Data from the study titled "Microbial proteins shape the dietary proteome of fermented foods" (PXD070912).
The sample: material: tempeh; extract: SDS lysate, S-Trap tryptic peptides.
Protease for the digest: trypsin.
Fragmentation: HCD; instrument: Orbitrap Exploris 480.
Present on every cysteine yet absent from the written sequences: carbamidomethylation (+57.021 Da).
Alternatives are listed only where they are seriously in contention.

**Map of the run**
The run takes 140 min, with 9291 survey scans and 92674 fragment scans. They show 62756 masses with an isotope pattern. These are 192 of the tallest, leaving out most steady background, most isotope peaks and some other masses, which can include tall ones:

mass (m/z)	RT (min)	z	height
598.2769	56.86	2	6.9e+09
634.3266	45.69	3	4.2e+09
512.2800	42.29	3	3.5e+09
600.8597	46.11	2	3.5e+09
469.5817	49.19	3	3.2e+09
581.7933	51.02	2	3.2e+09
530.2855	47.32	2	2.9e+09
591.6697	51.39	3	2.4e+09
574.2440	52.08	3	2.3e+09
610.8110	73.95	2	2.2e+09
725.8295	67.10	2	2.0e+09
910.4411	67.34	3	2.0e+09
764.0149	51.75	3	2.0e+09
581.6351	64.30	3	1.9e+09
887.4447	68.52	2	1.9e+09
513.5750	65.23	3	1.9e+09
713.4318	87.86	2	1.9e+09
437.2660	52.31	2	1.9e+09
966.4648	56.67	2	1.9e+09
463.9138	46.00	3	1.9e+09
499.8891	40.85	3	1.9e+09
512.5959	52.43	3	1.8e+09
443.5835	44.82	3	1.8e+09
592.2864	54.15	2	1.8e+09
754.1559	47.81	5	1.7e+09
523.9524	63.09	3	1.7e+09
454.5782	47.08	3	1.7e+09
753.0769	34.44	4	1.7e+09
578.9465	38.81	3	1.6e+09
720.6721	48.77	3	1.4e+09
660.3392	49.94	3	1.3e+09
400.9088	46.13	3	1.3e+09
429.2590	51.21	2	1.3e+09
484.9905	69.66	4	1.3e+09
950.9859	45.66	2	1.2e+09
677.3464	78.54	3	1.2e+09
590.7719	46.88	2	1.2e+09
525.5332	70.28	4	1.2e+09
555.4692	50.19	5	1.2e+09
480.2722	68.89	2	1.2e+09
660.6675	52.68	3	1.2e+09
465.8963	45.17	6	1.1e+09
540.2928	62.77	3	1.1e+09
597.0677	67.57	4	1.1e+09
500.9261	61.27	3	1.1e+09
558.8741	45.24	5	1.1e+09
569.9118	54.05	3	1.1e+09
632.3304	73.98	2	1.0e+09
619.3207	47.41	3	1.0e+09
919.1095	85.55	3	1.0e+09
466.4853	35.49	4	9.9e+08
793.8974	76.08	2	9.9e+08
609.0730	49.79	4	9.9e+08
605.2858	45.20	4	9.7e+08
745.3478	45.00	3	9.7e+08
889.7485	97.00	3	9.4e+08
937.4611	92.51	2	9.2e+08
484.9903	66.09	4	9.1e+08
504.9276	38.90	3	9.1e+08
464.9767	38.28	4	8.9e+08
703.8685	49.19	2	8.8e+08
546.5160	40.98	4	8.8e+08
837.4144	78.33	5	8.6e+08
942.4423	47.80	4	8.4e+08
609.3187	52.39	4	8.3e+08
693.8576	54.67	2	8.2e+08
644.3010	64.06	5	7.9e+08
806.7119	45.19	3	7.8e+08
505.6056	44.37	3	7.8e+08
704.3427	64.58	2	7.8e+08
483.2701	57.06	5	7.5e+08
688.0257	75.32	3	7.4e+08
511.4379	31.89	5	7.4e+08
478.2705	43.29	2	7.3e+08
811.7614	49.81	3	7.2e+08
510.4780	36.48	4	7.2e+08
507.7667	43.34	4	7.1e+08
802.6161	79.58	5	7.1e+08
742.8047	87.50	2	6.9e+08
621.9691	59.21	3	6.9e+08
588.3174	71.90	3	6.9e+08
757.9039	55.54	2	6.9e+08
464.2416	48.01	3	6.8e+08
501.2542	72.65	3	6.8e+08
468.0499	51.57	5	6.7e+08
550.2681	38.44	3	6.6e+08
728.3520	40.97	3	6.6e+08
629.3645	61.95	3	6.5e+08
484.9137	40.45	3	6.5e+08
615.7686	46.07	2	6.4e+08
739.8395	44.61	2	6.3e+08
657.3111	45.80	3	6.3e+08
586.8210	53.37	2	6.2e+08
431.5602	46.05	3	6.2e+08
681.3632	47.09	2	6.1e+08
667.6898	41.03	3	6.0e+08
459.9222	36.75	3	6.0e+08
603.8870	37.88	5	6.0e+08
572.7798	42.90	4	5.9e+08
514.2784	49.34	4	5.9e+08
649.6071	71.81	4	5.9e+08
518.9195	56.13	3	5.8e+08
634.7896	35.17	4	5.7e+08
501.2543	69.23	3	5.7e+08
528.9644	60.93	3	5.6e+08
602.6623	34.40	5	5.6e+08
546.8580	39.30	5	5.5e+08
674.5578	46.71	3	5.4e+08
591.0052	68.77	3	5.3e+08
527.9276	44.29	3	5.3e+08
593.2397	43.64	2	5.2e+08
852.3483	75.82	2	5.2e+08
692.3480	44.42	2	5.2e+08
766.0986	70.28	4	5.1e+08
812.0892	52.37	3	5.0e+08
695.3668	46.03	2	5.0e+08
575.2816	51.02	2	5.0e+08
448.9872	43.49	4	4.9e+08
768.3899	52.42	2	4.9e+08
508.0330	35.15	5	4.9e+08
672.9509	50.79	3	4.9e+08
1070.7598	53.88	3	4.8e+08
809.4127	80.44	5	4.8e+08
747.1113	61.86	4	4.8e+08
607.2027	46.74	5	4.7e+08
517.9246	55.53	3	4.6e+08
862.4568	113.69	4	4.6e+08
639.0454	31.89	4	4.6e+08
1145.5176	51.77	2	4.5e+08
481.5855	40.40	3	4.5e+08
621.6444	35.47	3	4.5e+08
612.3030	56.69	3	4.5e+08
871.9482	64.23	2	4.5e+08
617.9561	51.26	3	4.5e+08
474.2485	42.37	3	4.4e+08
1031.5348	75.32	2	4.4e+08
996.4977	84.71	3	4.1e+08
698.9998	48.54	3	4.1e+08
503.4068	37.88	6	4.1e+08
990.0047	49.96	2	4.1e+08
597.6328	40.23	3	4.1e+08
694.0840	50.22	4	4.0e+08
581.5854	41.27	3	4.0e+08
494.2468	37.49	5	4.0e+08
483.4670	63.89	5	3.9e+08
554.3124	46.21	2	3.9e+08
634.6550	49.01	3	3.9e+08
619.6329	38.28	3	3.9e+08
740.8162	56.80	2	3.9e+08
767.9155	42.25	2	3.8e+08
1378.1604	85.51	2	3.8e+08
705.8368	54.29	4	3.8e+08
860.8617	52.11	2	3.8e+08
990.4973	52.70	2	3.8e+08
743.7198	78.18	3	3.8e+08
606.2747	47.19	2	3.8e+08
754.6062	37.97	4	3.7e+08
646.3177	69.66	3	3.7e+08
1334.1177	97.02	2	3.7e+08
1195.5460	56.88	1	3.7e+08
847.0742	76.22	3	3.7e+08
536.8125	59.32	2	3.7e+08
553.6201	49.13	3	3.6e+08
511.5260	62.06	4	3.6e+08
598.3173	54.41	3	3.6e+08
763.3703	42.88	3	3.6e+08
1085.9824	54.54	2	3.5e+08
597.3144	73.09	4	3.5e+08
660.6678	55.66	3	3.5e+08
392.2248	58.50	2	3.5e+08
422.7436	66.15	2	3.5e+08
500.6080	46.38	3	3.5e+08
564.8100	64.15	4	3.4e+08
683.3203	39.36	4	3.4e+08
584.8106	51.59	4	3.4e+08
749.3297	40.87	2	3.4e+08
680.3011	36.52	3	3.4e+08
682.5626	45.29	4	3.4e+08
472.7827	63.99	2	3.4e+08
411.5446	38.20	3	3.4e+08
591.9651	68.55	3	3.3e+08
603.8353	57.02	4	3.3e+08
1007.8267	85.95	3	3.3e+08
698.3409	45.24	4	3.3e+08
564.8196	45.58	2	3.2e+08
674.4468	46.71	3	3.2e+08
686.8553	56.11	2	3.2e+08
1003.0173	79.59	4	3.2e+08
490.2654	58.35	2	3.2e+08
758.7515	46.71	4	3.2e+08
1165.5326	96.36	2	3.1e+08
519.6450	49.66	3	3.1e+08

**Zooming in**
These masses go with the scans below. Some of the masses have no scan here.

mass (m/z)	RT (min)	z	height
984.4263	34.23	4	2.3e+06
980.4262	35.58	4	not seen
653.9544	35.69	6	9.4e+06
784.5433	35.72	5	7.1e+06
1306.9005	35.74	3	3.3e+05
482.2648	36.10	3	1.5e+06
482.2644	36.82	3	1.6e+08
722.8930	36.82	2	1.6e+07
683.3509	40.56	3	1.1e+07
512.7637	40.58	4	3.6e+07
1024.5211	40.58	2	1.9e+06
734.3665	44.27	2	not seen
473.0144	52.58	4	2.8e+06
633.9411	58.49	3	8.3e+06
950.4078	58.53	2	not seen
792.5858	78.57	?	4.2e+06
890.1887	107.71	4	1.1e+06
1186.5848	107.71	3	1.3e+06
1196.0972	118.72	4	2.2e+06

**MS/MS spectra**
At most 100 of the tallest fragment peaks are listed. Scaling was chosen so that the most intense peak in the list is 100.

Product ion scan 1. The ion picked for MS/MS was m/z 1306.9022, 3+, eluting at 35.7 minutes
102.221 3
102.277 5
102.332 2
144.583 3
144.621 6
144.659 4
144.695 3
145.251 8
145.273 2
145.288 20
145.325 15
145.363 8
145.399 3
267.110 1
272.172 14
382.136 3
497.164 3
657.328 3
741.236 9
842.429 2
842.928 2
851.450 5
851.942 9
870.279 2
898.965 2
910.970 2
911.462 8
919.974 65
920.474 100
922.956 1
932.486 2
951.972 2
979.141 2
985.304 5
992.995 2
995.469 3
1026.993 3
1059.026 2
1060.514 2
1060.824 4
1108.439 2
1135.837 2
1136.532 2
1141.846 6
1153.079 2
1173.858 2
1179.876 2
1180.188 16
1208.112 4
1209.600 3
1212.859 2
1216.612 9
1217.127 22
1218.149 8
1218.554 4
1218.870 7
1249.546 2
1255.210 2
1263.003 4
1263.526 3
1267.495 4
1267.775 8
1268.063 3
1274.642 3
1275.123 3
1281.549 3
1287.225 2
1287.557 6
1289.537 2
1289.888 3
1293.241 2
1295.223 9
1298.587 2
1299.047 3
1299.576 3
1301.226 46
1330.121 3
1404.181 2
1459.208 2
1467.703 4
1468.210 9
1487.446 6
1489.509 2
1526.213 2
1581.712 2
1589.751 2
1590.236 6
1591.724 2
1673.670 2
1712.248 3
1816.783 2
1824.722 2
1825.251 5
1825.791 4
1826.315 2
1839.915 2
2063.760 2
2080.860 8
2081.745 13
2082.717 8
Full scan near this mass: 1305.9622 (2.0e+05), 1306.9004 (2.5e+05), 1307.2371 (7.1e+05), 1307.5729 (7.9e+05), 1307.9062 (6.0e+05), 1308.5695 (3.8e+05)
Best hit: HEDDEDEDEEEDQPRPDHPPQRPSRPEQQEPR
Est. probability: 90%
What each peak is:
b2	267.110
y2	272.172
b3	382.136
b4	497.164
y5	657.328
b6	741.236
y14-18^2	842.429
y14-17^2	842.928
y14^2	851.450
b7	870.279
y15-18^2	910.970
y15-17^2	911.462
y15^2	919.974
y15^2 13C	920.474
b8	985.304
y20-17^2	1208.112
y20^2	1216.612
p-17^3	1301.226
y22-17^2	1330.121
y24-17^2	1459.208
y24^2	1467.703
y24^2 13C	1468.210
b12	1487.446
y26^2	1589.751
b17-17	2063.760

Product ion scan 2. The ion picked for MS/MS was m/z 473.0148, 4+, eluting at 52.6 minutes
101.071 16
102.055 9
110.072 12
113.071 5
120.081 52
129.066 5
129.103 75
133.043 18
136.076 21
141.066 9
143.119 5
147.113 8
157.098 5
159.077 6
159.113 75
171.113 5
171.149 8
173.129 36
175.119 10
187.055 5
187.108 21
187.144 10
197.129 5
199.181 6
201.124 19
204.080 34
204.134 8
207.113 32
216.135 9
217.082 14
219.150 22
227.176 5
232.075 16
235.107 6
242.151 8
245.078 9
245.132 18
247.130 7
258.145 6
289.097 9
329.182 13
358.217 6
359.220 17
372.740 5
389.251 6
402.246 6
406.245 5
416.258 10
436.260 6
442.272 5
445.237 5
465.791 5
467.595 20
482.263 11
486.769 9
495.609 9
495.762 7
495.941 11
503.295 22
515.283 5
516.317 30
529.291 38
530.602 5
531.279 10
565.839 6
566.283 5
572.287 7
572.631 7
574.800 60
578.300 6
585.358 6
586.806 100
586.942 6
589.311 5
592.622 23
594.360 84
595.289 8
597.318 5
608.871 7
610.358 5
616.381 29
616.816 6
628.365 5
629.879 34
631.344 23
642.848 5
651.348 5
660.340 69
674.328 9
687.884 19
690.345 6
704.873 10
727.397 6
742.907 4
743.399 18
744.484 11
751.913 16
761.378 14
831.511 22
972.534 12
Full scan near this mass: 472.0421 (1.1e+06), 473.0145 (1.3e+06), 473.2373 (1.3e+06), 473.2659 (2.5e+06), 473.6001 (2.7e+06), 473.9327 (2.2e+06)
Best hit: TVAKDLSRSLSPTSEK(ac)K
Est. probability: 45%
Lower-ranked matches: other (prob. 55%)
What each peak is:
Imm-E	102.055
y1-18	129.103
Imm-K(ac)	143.119
y1	147.113
y2^2	159.113
a2	173.129
b2	201.124
b5^2	258.145
b5	515.283
b6-18	610.358
b6	628.365
y11^2	631.344
y12^2	687.884
Probable co-eluting peptide: CAGVTVSKLTLNR, charge 3, m/z 473.60; its peaks: y1 175.119, b2 232.075, b3 289.097, y3 402.246, y4 503.295, y5 616.381, y7 831.511

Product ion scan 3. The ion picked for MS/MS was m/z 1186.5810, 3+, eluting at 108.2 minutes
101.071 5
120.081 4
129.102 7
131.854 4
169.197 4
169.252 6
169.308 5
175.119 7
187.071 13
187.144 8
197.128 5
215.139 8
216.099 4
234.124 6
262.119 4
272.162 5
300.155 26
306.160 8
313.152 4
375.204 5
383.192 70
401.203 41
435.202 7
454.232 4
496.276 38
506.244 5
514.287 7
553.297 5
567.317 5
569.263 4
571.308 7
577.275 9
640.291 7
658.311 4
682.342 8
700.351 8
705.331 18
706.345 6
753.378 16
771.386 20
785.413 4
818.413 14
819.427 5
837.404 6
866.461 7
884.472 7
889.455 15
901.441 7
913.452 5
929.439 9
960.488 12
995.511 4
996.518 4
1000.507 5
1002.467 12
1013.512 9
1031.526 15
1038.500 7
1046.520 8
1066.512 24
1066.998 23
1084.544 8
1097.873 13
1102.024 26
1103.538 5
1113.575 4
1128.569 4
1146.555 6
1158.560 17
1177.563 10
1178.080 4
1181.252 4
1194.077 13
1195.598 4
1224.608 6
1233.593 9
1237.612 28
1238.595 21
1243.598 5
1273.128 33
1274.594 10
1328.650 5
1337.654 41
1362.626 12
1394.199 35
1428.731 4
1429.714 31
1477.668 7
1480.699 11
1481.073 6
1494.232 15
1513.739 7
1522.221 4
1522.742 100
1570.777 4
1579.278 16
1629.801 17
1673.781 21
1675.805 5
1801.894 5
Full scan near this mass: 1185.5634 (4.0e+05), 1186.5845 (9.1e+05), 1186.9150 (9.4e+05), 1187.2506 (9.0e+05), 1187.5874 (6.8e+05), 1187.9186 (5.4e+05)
Best hit: DAITIGEALEASAIAGASDKPVDESDAAAIQAAEMR
Est. probability: 99%
What each peak is:
Imm-Q	101.071
y1	175.119
b2	187.071
internal IT-28	187.144
internal PV	197.128
internal IT	215.139
internal GAS	216.099
a3	272.162
b3	300.155
y2	306.160
b4-18	383.192
b4	401.203
y3	435.202
b5-18	496.276
y4	506.244
b5	514.287
b6-18	553.297
b6	571.308
y5	577.275
b7-18	682.342
b7	700.351
y6	705.331
b8-18	753.378
b8	771.386
y7	818.413
y16^2	837.404
b9-18	866.461
b9	884.472
y8	889.455
y17^2	901.441
y9	960.488
b10-18	995.511
b10-18 13C	996.518
y19^2	1002.467
b10	1013.512
y10	1031.526
y21^2	1066.512
b11	1084.544
y22^2	1102.024
y11-18	1128.569
y11	1146.555
y23^2	1158.560
y24^2	1194.077
b13-18	1224.608
y12	1233.593
y25^2	1237.612
y26^2	1273.128
y27-18^2	1328.650
y27^2	1337.654
y13	1362.626
y28^2	1394.199
y29^2	1429.714
y14	1477.668
y30^2	1494.232
y31-18^2	1513.739
y31^2	1522.742
y32-17^2	1570.777
y32^2	1579.278
y33^2	1629.801
y16	1673.781
y17	1801.894

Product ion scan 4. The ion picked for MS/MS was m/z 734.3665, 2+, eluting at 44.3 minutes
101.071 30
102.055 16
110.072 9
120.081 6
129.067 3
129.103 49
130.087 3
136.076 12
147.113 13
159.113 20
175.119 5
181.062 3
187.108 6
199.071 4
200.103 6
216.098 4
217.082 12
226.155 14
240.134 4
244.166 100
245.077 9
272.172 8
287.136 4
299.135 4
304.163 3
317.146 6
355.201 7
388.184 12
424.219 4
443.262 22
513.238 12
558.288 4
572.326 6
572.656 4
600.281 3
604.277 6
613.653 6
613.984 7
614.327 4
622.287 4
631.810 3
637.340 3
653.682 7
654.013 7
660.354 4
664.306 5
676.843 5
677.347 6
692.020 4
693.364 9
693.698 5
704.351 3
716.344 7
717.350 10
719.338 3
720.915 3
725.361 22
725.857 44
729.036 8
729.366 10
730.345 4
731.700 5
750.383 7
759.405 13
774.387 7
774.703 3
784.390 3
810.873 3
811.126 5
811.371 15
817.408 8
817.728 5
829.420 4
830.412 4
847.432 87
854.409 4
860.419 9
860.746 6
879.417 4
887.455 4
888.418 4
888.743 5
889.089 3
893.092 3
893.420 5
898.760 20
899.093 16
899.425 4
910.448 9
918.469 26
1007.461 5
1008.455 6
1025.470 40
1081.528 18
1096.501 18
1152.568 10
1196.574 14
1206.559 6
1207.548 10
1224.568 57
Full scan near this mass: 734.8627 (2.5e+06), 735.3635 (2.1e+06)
Best hit: QRESYFVDAQPK
Est. probability: 99%
What each peak is:
a1	101.071
Imm-E	102.055
Imm-F	120.081
y1-18	129.103
y1-17	130.087
Imm-Y	136.076
y1	147.113
internal ES-18	199.071
internal AQ	200.103
internal ES	217.082
y2-18	226.155
y2	244.166
y3-17	355.201
y4	443.262
b8^2	513.238
y5	558.288
b10-17^2	604.277
b5	664.306
p-18^2	725.361
p-17^2	725.857
b6	811.371
b7-17	893.420
b7	910.448
b8-18	1007.461
b8	1025.470
b9	1096.501
a10	1196.574
b10-18	1206.559
b10-17	1207.548
b10	1224.568

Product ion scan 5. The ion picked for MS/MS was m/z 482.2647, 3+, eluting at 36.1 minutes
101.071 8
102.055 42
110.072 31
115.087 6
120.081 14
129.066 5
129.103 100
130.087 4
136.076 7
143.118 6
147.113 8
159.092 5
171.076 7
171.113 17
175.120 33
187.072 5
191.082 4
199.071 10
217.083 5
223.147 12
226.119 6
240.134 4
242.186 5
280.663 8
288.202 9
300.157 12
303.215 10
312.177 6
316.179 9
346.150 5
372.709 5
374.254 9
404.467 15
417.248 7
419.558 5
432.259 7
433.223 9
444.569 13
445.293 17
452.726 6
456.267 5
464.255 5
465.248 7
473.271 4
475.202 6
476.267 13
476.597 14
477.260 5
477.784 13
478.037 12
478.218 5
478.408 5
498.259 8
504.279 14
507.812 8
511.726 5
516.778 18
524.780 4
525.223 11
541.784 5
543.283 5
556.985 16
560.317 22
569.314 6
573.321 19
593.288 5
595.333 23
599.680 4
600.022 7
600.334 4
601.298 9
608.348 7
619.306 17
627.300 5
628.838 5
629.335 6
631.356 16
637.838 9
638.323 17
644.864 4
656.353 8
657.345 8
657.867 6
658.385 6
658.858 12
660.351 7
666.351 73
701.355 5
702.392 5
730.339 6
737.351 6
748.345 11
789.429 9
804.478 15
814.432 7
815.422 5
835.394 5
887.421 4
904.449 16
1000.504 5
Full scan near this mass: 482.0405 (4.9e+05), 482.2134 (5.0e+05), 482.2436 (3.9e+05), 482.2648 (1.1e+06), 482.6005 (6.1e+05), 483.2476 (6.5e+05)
Best hit: LGELKDSAADAAKR
Est. probability: 99%
What each peak is:
Imm-E	102.055
a2	143.118
b2	171.113
y1	175.120
y4^2	223.147
y5^2	280.663
b3	300.157
y2	303.215
y6^2	316.179
y3	374.254
y13^3	444.569
y4	445.293
y9^2	452.726
p-18^3	476.267
p-17^3	476.597
y10^2	516.778
y5-17	543.283
y5	560.317
y11^2	573.321
y12-18^2	628.838
y12-17^2	629.335
y6	631.356
y12^2	637.838
b6	656.353
y13-18^2	657.345
y13^2	666.351
y7	702.392
y8	789.429
b8	814.432
y9-17	887.421
y9	904.449
b10	1000.504

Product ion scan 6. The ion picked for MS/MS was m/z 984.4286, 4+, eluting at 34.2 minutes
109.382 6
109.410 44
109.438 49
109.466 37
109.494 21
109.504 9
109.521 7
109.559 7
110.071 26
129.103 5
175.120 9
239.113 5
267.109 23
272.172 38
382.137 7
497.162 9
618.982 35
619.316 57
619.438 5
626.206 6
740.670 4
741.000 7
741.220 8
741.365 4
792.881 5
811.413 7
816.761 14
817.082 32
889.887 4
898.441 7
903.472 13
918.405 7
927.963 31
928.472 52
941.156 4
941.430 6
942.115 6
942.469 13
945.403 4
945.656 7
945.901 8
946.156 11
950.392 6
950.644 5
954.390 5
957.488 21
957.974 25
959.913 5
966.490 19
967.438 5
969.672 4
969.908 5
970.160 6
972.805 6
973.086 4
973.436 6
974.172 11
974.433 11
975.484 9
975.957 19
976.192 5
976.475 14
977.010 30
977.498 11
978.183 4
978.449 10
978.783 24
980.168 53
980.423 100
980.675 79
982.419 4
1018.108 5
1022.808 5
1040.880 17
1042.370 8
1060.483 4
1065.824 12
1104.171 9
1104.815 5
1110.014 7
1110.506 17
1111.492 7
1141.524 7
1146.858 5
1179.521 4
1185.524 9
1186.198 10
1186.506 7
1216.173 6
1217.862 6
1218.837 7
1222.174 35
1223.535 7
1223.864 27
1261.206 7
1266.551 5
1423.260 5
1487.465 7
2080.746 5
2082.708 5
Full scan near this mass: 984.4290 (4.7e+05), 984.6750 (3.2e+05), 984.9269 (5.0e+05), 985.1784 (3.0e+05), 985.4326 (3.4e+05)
Best hit: HEDDEDEDEEEDQPRPDHP(ox)PQRPSRPEQQEPR
Est. probability: 10%
Lower-ranked matches: HEDDEDEDEEEDQPRPDHPP(ox)QRPSRPEQQEPR (prob. 10%); HEDDEDEDEEEDQPRPDHPPQRP(ox)SRPEQQEPR (prob. 10%); HEDDEDEDEEEDQPRPDHPPQRPSRP(ox)EQQEPR (prob. 10%); other (prob. 60%)
What each peak is (best match):
Imm-H	110.071
y1	175.120
a2	239.113
b2	267.109
y2	272.172
b3	382.137
b4	497.162
y15^3	618.982
y15^3 13C	619.316
b5	626.206
b6	741.220
y20^3	816.761
y15^2	927.963
y15^2 13C	928.472
y16-18^2	976.475
p-17^4	980.168
p-17^4 13C	980.423
p-17^4 13C2	980.675
b25^3	1018.108
b17^2	1040.880
y28^3	1146.858
y30^3	1223.535
y30^3 13C	1223.864
y31^3	1266.551
b12	1487.465
b17	2080.746

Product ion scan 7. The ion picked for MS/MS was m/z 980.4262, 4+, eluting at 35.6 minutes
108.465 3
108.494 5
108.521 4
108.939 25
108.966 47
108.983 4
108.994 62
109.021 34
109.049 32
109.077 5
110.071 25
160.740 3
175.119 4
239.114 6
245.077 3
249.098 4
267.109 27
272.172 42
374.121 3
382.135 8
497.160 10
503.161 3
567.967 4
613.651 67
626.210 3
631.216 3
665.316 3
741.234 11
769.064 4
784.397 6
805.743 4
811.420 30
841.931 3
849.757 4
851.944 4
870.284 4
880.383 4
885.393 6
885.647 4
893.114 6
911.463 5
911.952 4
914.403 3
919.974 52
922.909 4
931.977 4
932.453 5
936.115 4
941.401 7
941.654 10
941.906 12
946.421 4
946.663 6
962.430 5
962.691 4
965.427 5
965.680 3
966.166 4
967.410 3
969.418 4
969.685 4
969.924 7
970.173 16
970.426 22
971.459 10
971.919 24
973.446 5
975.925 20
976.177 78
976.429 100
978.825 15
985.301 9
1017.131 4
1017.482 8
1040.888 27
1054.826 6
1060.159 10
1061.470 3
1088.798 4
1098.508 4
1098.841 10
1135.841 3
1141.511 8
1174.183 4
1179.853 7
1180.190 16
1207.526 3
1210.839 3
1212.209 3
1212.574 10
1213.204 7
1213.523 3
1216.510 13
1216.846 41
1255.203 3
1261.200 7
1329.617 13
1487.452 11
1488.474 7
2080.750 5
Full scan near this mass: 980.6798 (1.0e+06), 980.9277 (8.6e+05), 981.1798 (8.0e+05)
The same neutral mass as scan 1, at another charge and at about the same time. Shared peaks include scan 1's b3, b4, b6, b7, b8, b12, y2 and y15^2.
Best hit: HEDDEDEDEEEDQPRPDHPPQRPSRPEQQEPR
Est. probability: 90%
What each peak is:
Imm-H	110.071
y1	175.119
a2	239.114
internal ED	245.077
b2-18	249.098
b2	267.109
y2	272.172
internal EDE	374.121
b3	382.135
b4	497.160
internal EDEE	503.161
y14^3	567.967
y15^3	613.651
b5	626.210
b6	741.234
y20^3	811.420
y21^3	849.757
b7	870.284
y15-17^2	911.463
y15^2	919.974
p-18^4	975.925
p-17^4	976.177
p-17^4 13C	976.429
b8	985.301
y25^3	1017.131
b17^2	1040.888
y26^3	1060.159
y27^3	1098.508
y27^3 13C	1098.841
y28^3	1141.511
y29^3	1179.853
y29^3 13C	1180.190
b30^3	1216.510
b30^3 13C	1216.846
y31^3	1261.200
b12	1487.452
b17	2080.750

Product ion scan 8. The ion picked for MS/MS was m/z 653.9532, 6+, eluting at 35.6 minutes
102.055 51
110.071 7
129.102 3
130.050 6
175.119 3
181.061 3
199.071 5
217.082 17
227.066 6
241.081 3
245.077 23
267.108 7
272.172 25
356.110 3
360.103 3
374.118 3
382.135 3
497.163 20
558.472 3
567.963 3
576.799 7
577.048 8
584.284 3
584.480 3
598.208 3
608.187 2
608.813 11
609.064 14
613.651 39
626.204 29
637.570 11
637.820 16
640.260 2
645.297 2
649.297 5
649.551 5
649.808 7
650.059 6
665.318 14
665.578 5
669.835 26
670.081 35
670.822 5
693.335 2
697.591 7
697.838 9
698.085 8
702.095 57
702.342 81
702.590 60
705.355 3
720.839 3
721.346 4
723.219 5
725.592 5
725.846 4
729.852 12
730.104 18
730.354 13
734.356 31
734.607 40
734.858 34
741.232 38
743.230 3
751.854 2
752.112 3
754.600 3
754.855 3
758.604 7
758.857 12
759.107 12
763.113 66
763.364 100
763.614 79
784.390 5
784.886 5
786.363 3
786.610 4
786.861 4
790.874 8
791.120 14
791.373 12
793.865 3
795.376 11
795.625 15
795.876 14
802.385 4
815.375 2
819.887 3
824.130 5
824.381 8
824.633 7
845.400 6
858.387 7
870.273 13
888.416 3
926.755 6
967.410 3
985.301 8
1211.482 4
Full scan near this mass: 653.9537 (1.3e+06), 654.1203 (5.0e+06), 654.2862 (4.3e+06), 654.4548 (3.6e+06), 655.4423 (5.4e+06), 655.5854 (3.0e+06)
Same neutral mass as scan 7, in a different charge state and at about the same time. Recurring here: scan 7's b5, b6, b7, b8, y1, y2, y14^3 and y15^3.
Best hit: HEDDEDEDEEEDQPRPDHPPQRPSRPEQQEPR
Est. probability: 90%
What each peak is:
Imm-E	102.055
Imm-H	110.071
y1	175.119
b2	267.108
y2	272.172
b3	382.135
b4	497.163
y14^3	567.963
a5	598.208
y15^3	613.651
b5	626.204
b6-18	723.219
b6	741.232
b7	870.273
b8	985.301

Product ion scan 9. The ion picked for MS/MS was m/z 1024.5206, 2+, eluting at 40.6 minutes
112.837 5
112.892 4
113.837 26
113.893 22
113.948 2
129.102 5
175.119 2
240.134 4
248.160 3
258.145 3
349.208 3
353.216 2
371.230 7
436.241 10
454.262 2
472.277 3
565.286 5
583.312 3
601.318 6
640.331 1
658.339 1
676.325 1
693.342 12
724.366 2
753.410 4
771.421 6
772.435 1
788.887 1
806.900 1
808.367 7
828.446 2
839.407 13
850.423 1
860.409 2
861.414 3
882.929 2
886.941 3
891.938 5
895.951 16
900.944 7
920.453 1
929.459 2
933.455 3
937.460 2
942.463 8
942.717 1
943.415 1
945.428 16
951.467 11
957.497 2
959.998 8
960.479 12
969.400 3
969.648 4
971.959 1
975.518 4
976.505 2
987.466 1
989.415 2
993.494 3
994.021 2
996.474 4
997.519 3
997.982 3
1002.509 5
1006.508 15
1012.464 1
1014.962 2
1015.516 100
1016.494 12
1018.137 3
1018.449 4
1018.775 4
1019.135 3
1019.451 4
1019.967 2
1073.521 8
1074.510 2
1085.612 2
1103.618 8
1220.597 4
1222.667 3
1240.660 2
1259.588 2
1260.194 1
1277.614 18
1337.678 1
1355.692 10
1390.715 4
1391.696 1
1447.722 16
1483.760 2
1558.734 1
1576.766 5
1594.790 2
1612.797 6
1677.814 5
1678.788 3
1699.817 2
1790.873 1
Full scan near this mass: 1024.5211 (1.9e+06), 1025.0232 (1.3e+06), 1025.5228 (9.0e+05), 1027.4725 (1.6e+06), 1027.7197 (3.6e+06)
Best hit: EKLTEGLGFKHDQESTTK
Est. probability: 99%
What each peak is:
y1-18	129.102
b2-18	240.134
y2	248.160
b2	258.145
y3	349.208
b3-18	353.216
b3	371.230
y4	436.241
b4-18	454.262
b4	472.277
y5	565.286
b5-18	583.312
b5	601.318
b6-18	640.331
b6	658.339
y6-17	676.325
y6	693.342
y13^2	724.366
b7-18	753.410
b7	771.421
y14^2	788.887
b14^2	806.900
y7	808.367
b8	828.446
y15^2	839.407
b15^2	850.423
y16-18^2	886.941
b16-18^2	891.938
y16^2	895.951
b16^2	900.944
b17-18^2	942.463
y8	945.428
b17^2	951.467
b9-18	957.497
y17^2	959.998
b9	975.518
p-18^2	1015.516
y9	1073.521
b10-18	1085.612
b10	1103.618
y10	1220.597
b11-18	1222.667
b11	1240.660
y11-18	1259.588
y11	1277.614
b12-18	1337.678
b12	1355.692
y12	1390.715
y13	1447.722
b13	1483.760
y14-18	1558.734
y14	1576.766
b14-18	1594.790
b14	1612.797
y15	1677.814
b15	1699.817
y16	1790.873

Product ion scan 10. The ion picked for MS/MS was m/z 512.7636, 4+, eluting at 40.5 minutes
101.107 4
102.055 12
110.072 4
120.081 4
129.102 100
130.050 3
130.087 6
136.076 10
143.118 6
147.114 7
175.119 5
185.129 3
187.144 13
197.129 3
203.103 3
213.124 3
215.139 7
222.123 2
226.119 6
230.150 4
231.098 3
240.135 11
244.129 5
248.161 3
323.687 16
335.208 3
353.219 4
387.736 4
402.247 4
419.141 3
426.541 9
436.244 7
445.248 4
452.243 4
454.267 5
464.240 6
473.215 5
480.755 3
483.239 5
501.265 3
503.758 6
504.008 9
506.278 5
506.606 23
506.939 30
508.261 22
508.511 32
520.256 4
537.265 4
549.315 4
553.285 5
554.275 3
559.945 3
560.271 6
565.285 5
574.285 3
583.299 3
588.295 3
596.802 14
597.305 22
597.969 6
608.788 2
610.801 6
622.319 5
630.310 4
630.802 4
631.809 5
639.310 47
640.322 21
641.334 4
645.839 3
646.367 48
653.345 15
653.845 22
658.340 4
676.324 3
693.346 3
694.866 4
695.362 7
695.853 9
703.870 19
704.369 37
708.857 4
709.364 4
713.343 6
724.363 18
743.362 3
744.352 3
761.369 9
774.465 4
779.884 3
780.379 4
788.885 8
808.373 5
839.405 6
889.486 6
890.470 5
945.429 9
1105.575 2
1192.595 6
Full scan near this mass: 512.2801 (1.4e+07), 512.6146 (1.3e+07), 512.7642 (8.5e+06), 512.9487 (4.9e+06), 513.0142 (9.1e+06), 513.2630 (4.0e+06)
Same neutral mass as scan 9, in a different charge state and at about the same time. Recurring here: that scan's y4, y5, y6, y7, y8, y13^2, y14^2 and y15^2.
Best hit: EKLTEGLGFKHDQESTTK
Est. probability: 99%
What each peak is:
Imm-K	101.107
a1	102.055
Imm-H	110.072
Imm-F	120.081
y1-18	129.102
y1-17	130.087
y1	147.114
a2	230.150
b2-18	240.135
y2	248.161
b3-18	353.219
y11^3	426.541
y4	436.244
b4-18	454.267
y12^3	464.240
y8^2	473.215
y13^3	483.239
p-18^4	508.261
p-17^4	508.511
y9^2	537.265
y15^3	559.945
y5	565.285
b5-18	583.299
y10^2	610.801
y11-18^2	630.310
y11-17^2	630.802
y11^2	639.310
y17^3	640.322
b6	658.340
y6-17	676.324
y6	693.346
y12^2	695.853
y13^2	724.363
y14-18^2	779.884
y14-17^2	780.379
y14^2	788.885
y7	808.373
y15^2	839.405
y8	945.429
Probable co-eluting peptide: KTISSEDKPFNLR, charge 3, m/z 512.28; its peaks: y1 175.119, y3 402.247, y4 549.315, y5 646.367, b7 761.369, y6 774.465, y7 889.486, y10 1192.595

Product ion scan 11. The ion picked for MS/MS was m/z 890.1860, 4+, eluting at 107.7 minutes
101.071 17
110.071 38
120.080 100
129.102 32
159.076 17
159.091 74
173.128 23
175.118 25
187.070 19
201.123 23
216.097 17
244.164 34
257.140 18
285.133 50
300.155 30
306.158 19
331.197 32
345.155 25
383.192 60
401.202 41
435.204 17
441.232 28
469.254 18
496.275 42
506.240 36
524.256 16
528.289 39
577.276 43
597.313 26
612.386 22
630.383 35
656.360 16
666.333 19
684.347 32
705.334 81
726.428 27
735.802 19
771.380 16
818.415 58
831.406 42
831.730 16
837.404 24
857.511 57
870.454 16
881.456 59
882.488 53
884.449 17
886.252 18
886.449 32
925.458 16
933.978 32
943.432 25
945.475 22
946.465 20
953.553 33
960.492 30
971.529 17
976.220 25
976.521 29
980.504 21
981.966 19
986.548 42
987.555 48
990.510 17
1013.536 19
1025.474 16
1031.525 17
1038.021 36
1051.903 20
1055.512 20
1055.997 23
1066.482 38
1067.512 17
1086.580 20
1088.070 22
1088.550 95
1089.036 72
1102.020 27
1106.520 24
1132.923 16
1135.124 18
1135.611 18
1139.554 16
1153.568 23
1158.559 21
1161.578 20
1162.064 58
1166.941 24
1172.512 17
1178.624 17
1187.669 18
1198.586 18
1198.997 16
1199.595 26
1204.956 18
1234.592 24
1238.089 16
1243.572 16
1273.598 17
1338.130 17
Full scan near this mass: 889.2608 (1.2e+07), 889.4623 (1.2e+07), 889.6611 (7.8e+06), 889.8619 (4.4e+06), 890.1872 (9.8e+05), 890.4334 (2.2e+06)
Same neutral mass as scan 3, at another charge and at about the same time. The peaks in common include that scan's y5, y6, y7, y9, y10, y16^2, y22^2 and y23^2.
Best hit: DAITIGEALEASAIAGASDKPVDESDAAAIQAAEMR
Est. probability: 90%
What each peak is:
Imm-Q	101.071
a2	159.076
y1	175.118
b2	187.070
internal GAS	216.097
b3	300.155
y2	306.158
b4-18	383.192
b4	401.202
y3	435.204
b5-18	496.275
y4	506.240
y5	577.276
y6	705.334
b8	771.380
y7	818.415
y16^2	837.404
b20-18^2	933.978
y9	960.492
y10	1031.525
y21^2	1066.482
y22^2	1102.020
b12-18	1153.568
y23^2	1158.559
Probable co-eluting peptide: HFLAQSFNTNEDIAEKLQSPDDERKQIVTVEGGLSVISPK, charge 5, m/z 888.86; its peaks: y2 244.164, b2 285.133, y3 331.197, b4 469.254, b5 597.313, y6 630.383, b6 684.347, y9 857.511, y10 986.548

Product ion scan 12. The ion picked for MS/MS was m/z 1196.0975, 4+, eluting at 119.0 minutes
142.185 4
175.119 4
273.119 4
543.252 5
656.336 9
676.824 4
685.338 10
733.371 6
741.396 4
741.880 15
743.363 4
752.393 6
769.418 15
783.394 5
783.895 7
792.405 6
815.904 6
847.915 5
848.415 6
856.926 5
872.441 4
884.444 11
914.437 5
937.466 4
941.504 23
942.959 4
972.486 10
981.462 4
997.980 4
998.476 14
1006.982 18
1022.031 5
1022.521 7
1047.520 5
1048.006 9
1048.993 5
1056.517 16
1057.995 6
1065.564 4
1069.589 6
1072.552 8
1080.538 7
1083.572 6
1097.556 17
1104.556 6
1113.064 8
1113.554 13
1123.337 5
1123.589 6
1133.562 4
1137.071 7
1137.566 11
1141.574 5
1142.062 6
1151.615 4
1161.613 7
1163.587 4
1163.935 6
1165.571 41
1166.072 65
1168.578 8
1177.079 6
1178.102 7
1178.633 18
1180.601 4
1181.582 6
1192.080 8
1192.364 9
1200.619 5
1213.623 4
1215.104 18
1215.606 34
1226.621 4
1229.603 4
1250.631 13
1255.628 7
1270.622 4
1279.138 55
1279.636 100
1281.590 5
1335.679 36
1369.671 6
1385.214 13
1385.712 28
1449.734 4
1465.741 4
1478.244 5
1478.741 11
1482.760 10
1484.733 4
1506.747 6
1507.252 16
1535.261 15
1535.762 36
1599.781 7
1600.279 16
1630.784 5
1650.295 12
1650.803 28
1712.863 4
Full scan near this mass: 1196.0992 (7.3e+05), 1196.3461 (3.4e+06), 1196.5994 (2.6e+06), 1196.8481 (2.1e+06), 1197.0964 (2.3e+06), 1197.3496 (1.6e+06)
Best hit: no peptide assigned

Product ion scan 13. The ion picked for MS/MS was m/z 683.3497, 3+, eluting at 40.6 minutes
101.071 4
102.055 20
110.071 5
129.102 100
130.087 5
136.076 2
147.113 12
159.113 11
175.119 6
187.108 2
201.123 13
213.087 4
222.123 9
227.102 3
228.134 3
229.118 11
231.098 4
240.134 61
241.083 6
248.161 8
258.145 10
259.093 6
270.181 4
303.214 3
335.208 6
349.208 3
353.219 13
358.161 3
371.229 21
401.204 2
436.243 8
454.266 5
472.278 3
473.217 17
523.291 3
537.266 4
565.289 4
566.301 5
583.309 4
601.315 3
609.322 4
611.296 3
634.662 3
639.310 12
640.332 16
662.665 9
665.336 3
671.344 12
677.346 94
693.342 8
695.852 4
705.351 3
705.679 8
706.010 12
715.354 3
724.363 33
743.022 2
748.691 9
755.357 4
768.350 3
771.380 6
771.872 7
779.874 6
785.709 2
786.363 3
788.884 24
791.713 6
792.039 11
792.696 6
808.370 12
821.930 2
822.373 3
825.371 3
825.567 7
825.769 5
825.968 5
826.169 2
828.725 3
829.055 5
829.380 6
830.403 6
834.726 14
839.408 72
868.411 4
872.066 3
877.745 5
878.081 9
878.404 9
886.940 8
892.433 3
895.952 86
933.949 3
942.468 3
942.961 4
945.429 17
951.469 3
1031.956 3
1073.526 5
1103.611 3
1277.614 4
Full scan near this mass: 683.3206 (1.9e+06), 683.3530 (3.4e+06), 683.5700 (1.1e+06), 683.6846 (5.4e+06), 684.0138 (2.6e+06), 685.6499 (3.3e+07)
The same neutral mass as scan 9, in a different charge state and at about the same time. Shared peaks include scan 9's y7, y8, y9, y11, y13^2, y14^2, y15^2 and y16^2.
Best hit: EKLTEGLGFKHDQESTTK
Est. probability: 99%
What each peak is:
Imm-Q	101.071
a1	102.055
Imm-H	110.071
y1-18	129.102
y1-17	130.087
y1	147.113
internal TE-18	213.087
internal GLG	228.134
internal TE	231.098
b2-18	240.134
y2	248.161
b2	258.145
y3	349.208
b3-18	353.219
b3	371.229
internal LTEG	401.204
y4	436.243
b4-18	454.266
b4	472.278
y8^2	473.217
y9^2	537.266
y5	565.289
b5-18	583.309
b5	601.315
y11^2	639.310
b6-18	640.332
p-18^3	677.346
y6	693.342
y12^2	695.852
y13-18^2	715.354
y13^2	724.363
y14-18^2	779.874
y14^2	788.884
y7	808.370
y15-18^2	830.403
y15^2	839.408
y16-18^2	886.940
b16-17^2	892.433
y16^2	895.952
b17-18^2	942.468
b17-17^2	942.961
y8	945.429
b17^2	951.469
y9	1073.526
b10	1103.611
y11	1277.614

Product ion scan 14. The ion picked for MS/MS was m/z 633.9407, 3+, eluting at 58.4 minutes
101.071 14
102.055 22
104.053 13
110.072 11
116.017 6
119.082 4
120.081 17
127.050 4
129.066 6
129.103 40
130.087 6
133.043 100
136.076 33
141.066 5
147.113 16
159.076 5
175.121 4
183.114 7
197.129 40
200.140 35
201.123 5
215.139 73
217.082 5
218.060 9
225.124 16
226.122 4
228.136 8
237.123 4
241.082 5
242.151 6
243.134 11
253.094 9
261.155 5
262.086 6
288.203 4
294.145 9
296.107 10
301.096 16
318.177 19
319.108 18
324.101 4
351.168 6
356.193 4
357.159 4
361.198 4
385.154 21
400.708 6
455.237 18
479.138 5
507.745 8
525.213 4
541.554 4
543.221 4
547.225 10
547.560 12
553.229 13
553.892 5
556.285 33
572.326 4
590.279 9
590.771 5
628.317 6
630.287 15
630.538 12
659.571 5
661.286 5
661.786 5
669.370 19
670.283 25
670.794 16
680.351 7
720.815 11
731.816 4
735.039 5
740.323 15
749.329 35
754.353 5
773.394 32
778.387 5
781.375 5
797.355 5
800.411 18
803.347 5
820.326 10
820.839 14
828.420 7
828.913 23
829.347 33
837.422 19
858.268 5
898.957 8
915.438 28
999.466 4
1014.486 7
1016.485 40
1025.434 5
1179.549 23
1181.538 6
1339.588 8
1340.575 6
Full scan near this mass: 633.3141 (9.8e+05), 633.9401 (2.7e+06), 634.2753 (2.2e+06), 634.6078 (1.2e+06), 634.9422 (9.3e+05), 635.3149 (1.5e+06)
Best hit: ELCGTCYTDMITHGNK
Est. probability: 99%
What each peak is:
a1	102.055
Imm-M	104.053
Imm-H	110.072
y1-18	129.103
y1-17	130.087
Imm-C(cam)	133.043
Imm-Y	136.076
internal GT-18	141.066
y1	147.113
internal GT	159.076
a2	215.139
internal TD	217.082
internal CG	218.060
b2-18	225.124
b2	243.134
y2	261.155
internal TC	262.086
internal CY-28	296.107
internal CGT-18	301.096
y3	318.177
internal CGT	319.108
internal CY	324.101
b3-18	385.154
y7^2	400.708
y4	455.237
internal CGTC	479.138
b5-18	543.221
y14^3	553.229
y5	556.285
y10^2	590.279
y11-18^2	661.286
y11-17^2	661.786
y6	669.370
y12^2	720.815
y13-18^2	740.323
y13^2	749.329
y7	800.411
b14^2	820.326
y14^2	829.347
y8	915.438
y9-17	999.466
y9	1016.485
y10	1179.549
y11	1339.588

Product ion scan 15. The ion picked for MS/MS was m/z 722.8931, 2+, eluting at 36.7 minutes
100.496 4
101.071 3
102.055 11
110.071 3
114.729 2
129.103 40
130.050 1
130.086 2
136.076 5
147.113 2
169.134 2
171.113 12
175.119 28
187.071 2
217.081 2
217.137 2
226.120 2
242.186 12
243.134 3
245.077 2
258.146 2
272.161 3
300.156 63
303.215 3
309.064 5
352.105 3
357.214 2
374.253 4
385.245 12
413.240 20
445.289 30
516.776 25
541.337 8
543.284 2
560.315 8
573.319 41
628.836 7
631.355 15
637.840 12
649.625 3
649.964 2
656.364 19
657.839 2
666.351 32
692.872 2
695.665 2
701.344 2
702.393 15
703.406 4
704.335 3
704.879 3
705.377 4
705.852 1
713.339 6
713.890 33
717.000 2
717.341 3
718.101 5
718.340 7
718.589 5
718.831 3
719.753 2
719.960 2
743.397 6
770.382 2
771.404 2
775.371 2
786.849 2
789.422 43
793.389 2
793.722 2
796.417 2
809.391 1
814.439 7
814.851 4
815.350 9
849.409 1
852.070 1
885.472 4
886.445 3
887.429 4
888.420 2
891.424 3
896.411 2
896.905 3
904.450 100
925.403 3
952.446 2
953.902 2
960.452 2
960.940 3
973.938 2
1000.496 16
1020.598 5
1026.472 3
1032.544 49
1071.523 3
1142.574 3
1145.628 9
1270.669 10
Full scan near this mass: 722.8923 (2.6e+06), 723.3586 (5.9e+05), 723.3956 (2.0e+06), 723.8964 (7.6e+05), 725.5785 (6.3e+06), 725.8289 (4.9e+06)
The same neutral mass as scan 5, at another charge. Shared peaks include that scan's y6, y7, y8, y9, y10^2, y11^2, y12^2 and y13^2.
Best hit: LGELKDSAADAAKR
Est. probability: 99%
What each peak is:
Imm-E	102.055
b2	171.113
y1	175.119
internal GE	187.071
internal LK	242.186
internal EL	243.134
a3	272.161
b3	300.156
y2	303.215
internal LKD	357.214
y3	374.253
a4	385.245
b4	413.240
y4	445.289
y10^2	516.776
b5	541.337
y5	560.315
y11^2	573.319
y12-18^2	628.836
y6	631.355
y12^2	637.840
b6	656.364
y13-17^2	657.839
y13^2	666.351
y7	702.393
p-18^2	713.890
b7	743.397
y8	789.422
b8-18	796.417
b8	814.439
b9	885.472
y9-18	886.445
y9-17	887.429
y9	904.450
b10	1000.496
y10	1032.544
b12	1142.574
y11	1145.628
b13	1270.669

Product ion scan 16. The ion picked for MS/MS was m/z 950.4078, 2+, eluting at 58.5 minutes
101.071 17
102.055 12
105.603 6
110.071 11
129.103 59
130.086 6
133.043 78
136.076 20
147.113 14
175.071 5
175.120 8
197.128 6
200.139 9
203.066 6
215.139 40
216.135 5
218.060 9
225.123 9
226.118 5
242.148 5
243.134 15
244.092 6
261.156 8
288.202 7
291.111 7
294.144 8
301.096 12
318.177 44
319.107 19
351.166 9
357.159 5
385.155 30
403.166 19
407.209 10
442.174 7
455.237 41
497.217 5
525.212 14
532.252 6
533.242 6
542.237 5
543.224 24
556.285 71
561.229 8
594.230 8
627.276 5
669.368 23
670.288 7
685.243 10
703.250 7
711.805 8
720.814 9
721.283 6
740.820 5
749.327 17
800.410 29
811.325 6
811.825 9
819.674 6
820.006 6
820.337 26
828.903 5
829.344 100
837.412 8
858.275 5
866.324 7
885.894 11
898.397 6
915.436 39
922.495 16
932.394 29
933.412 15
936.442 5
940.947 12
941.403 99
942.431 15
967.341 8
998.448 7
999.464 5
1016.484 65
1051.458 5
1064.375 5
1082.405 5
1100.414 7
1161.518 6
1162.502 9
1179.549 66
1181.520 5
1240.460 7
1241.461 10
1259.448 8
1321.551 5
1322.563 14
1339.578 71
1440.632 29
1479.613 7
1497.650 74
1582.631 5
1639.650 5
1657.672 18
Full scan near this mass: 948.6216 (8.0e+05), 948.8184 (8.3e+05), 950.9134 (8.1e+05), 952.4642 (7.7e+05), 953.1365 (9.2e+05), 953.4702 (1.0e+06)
Same neutral mass as scan 14, in a different charge state and at about the same time. Recurring here: that scan's y7, y8, y9, y10, y11, y12^2, y13^2 and y14^2.
Best hit: ELCGTCYTDMITHGNK
Est. probability: 99%
What each peak is:
a1	102.055
Imm-H	110.071
y1-18	129.103
y1-17	130.086
Imm-C(cam)	133.043
Imm-Y	136.076
y1	147.113
a2	215.139
internal CG	218.060
b2-18	225.123
b2	243.134
y2	261.156
internal CGT-18	301.096
y3	318.177
internal CGT	319.107
b3-18	385.155
b3	403.166
b4-18	442.174
y4	455.237
a5	533.242
b5-18	543.224
y5	556.285
b5	561.229
y6	669.368
y11^2	670.288
b6-18	703.250
y12-18^2	711.805
y12^2	720.814
y13-17^2	740.820
y13^2	749.327
y7	800.410
b14-18^2	811.325
b14-18^2 13C	811.825
b14^2	820.337
y14^2	829.344
b7-18	866.324
y8	915.436
p-18^2	941.403
y9-17	999.464
y9	1016.484
b9	1100.414
y10	1179.549
y11-17	1322.563
y11	1339.578
y12	1440.632
y13	1497.650
b13	1582.631
b14	1639.650
y14	1657.672

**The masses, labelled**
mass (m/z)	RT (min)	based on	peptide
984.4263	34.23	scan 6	HEDDEDEDEEEDQPRPDHP(ox)PQRPSRPEQQEPR (only a guess)
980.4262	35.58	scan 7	HEDDEDEDEEEDQPRPDHPPQRPSRPEQQEPR
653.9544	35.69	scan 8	HEDDEDEDEEEDQPRPDHPPQRPSRPEQQEPR
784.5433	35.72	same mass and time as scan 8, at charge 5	HEDDEDEDEEEDQPRPDHPPQRPSRPEQQEPR
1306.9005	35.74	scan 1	HEDDEDEDEEEDQPRPDHPPQRPSRPEQQEPR
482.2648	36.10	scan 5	LGELKDSAADAAKR
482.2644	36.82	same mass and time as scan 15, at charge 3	LGELKDSAADAAKR
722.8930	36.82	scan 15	LGELKDSAADAAKR
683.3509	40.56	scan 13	EKLTEGLGFKHDQESTTK
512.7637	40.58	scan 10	EKLTEGLGFKHDQESTTK
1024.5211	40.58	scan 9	EKLTEGLGFKHDQESTTK
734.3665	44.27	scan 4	QRESYFVDAQPK
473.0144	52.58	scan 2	TVAKDLSRSLSPTSEK(ac)K (only a guess)
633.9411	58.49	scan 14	ELCGTCYTDMITHGNK
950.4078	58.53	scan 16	ELCGTCYTDMITHGNK
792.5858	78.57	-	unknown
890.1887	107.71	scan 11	DAITIGEALEASAIAGASDKPVDESDAAAIQAAEMR
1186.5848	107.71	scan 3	DAITIGEALEASAIAGASDKPVDESDAAAIQAAEMR
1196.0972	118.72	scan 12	unknown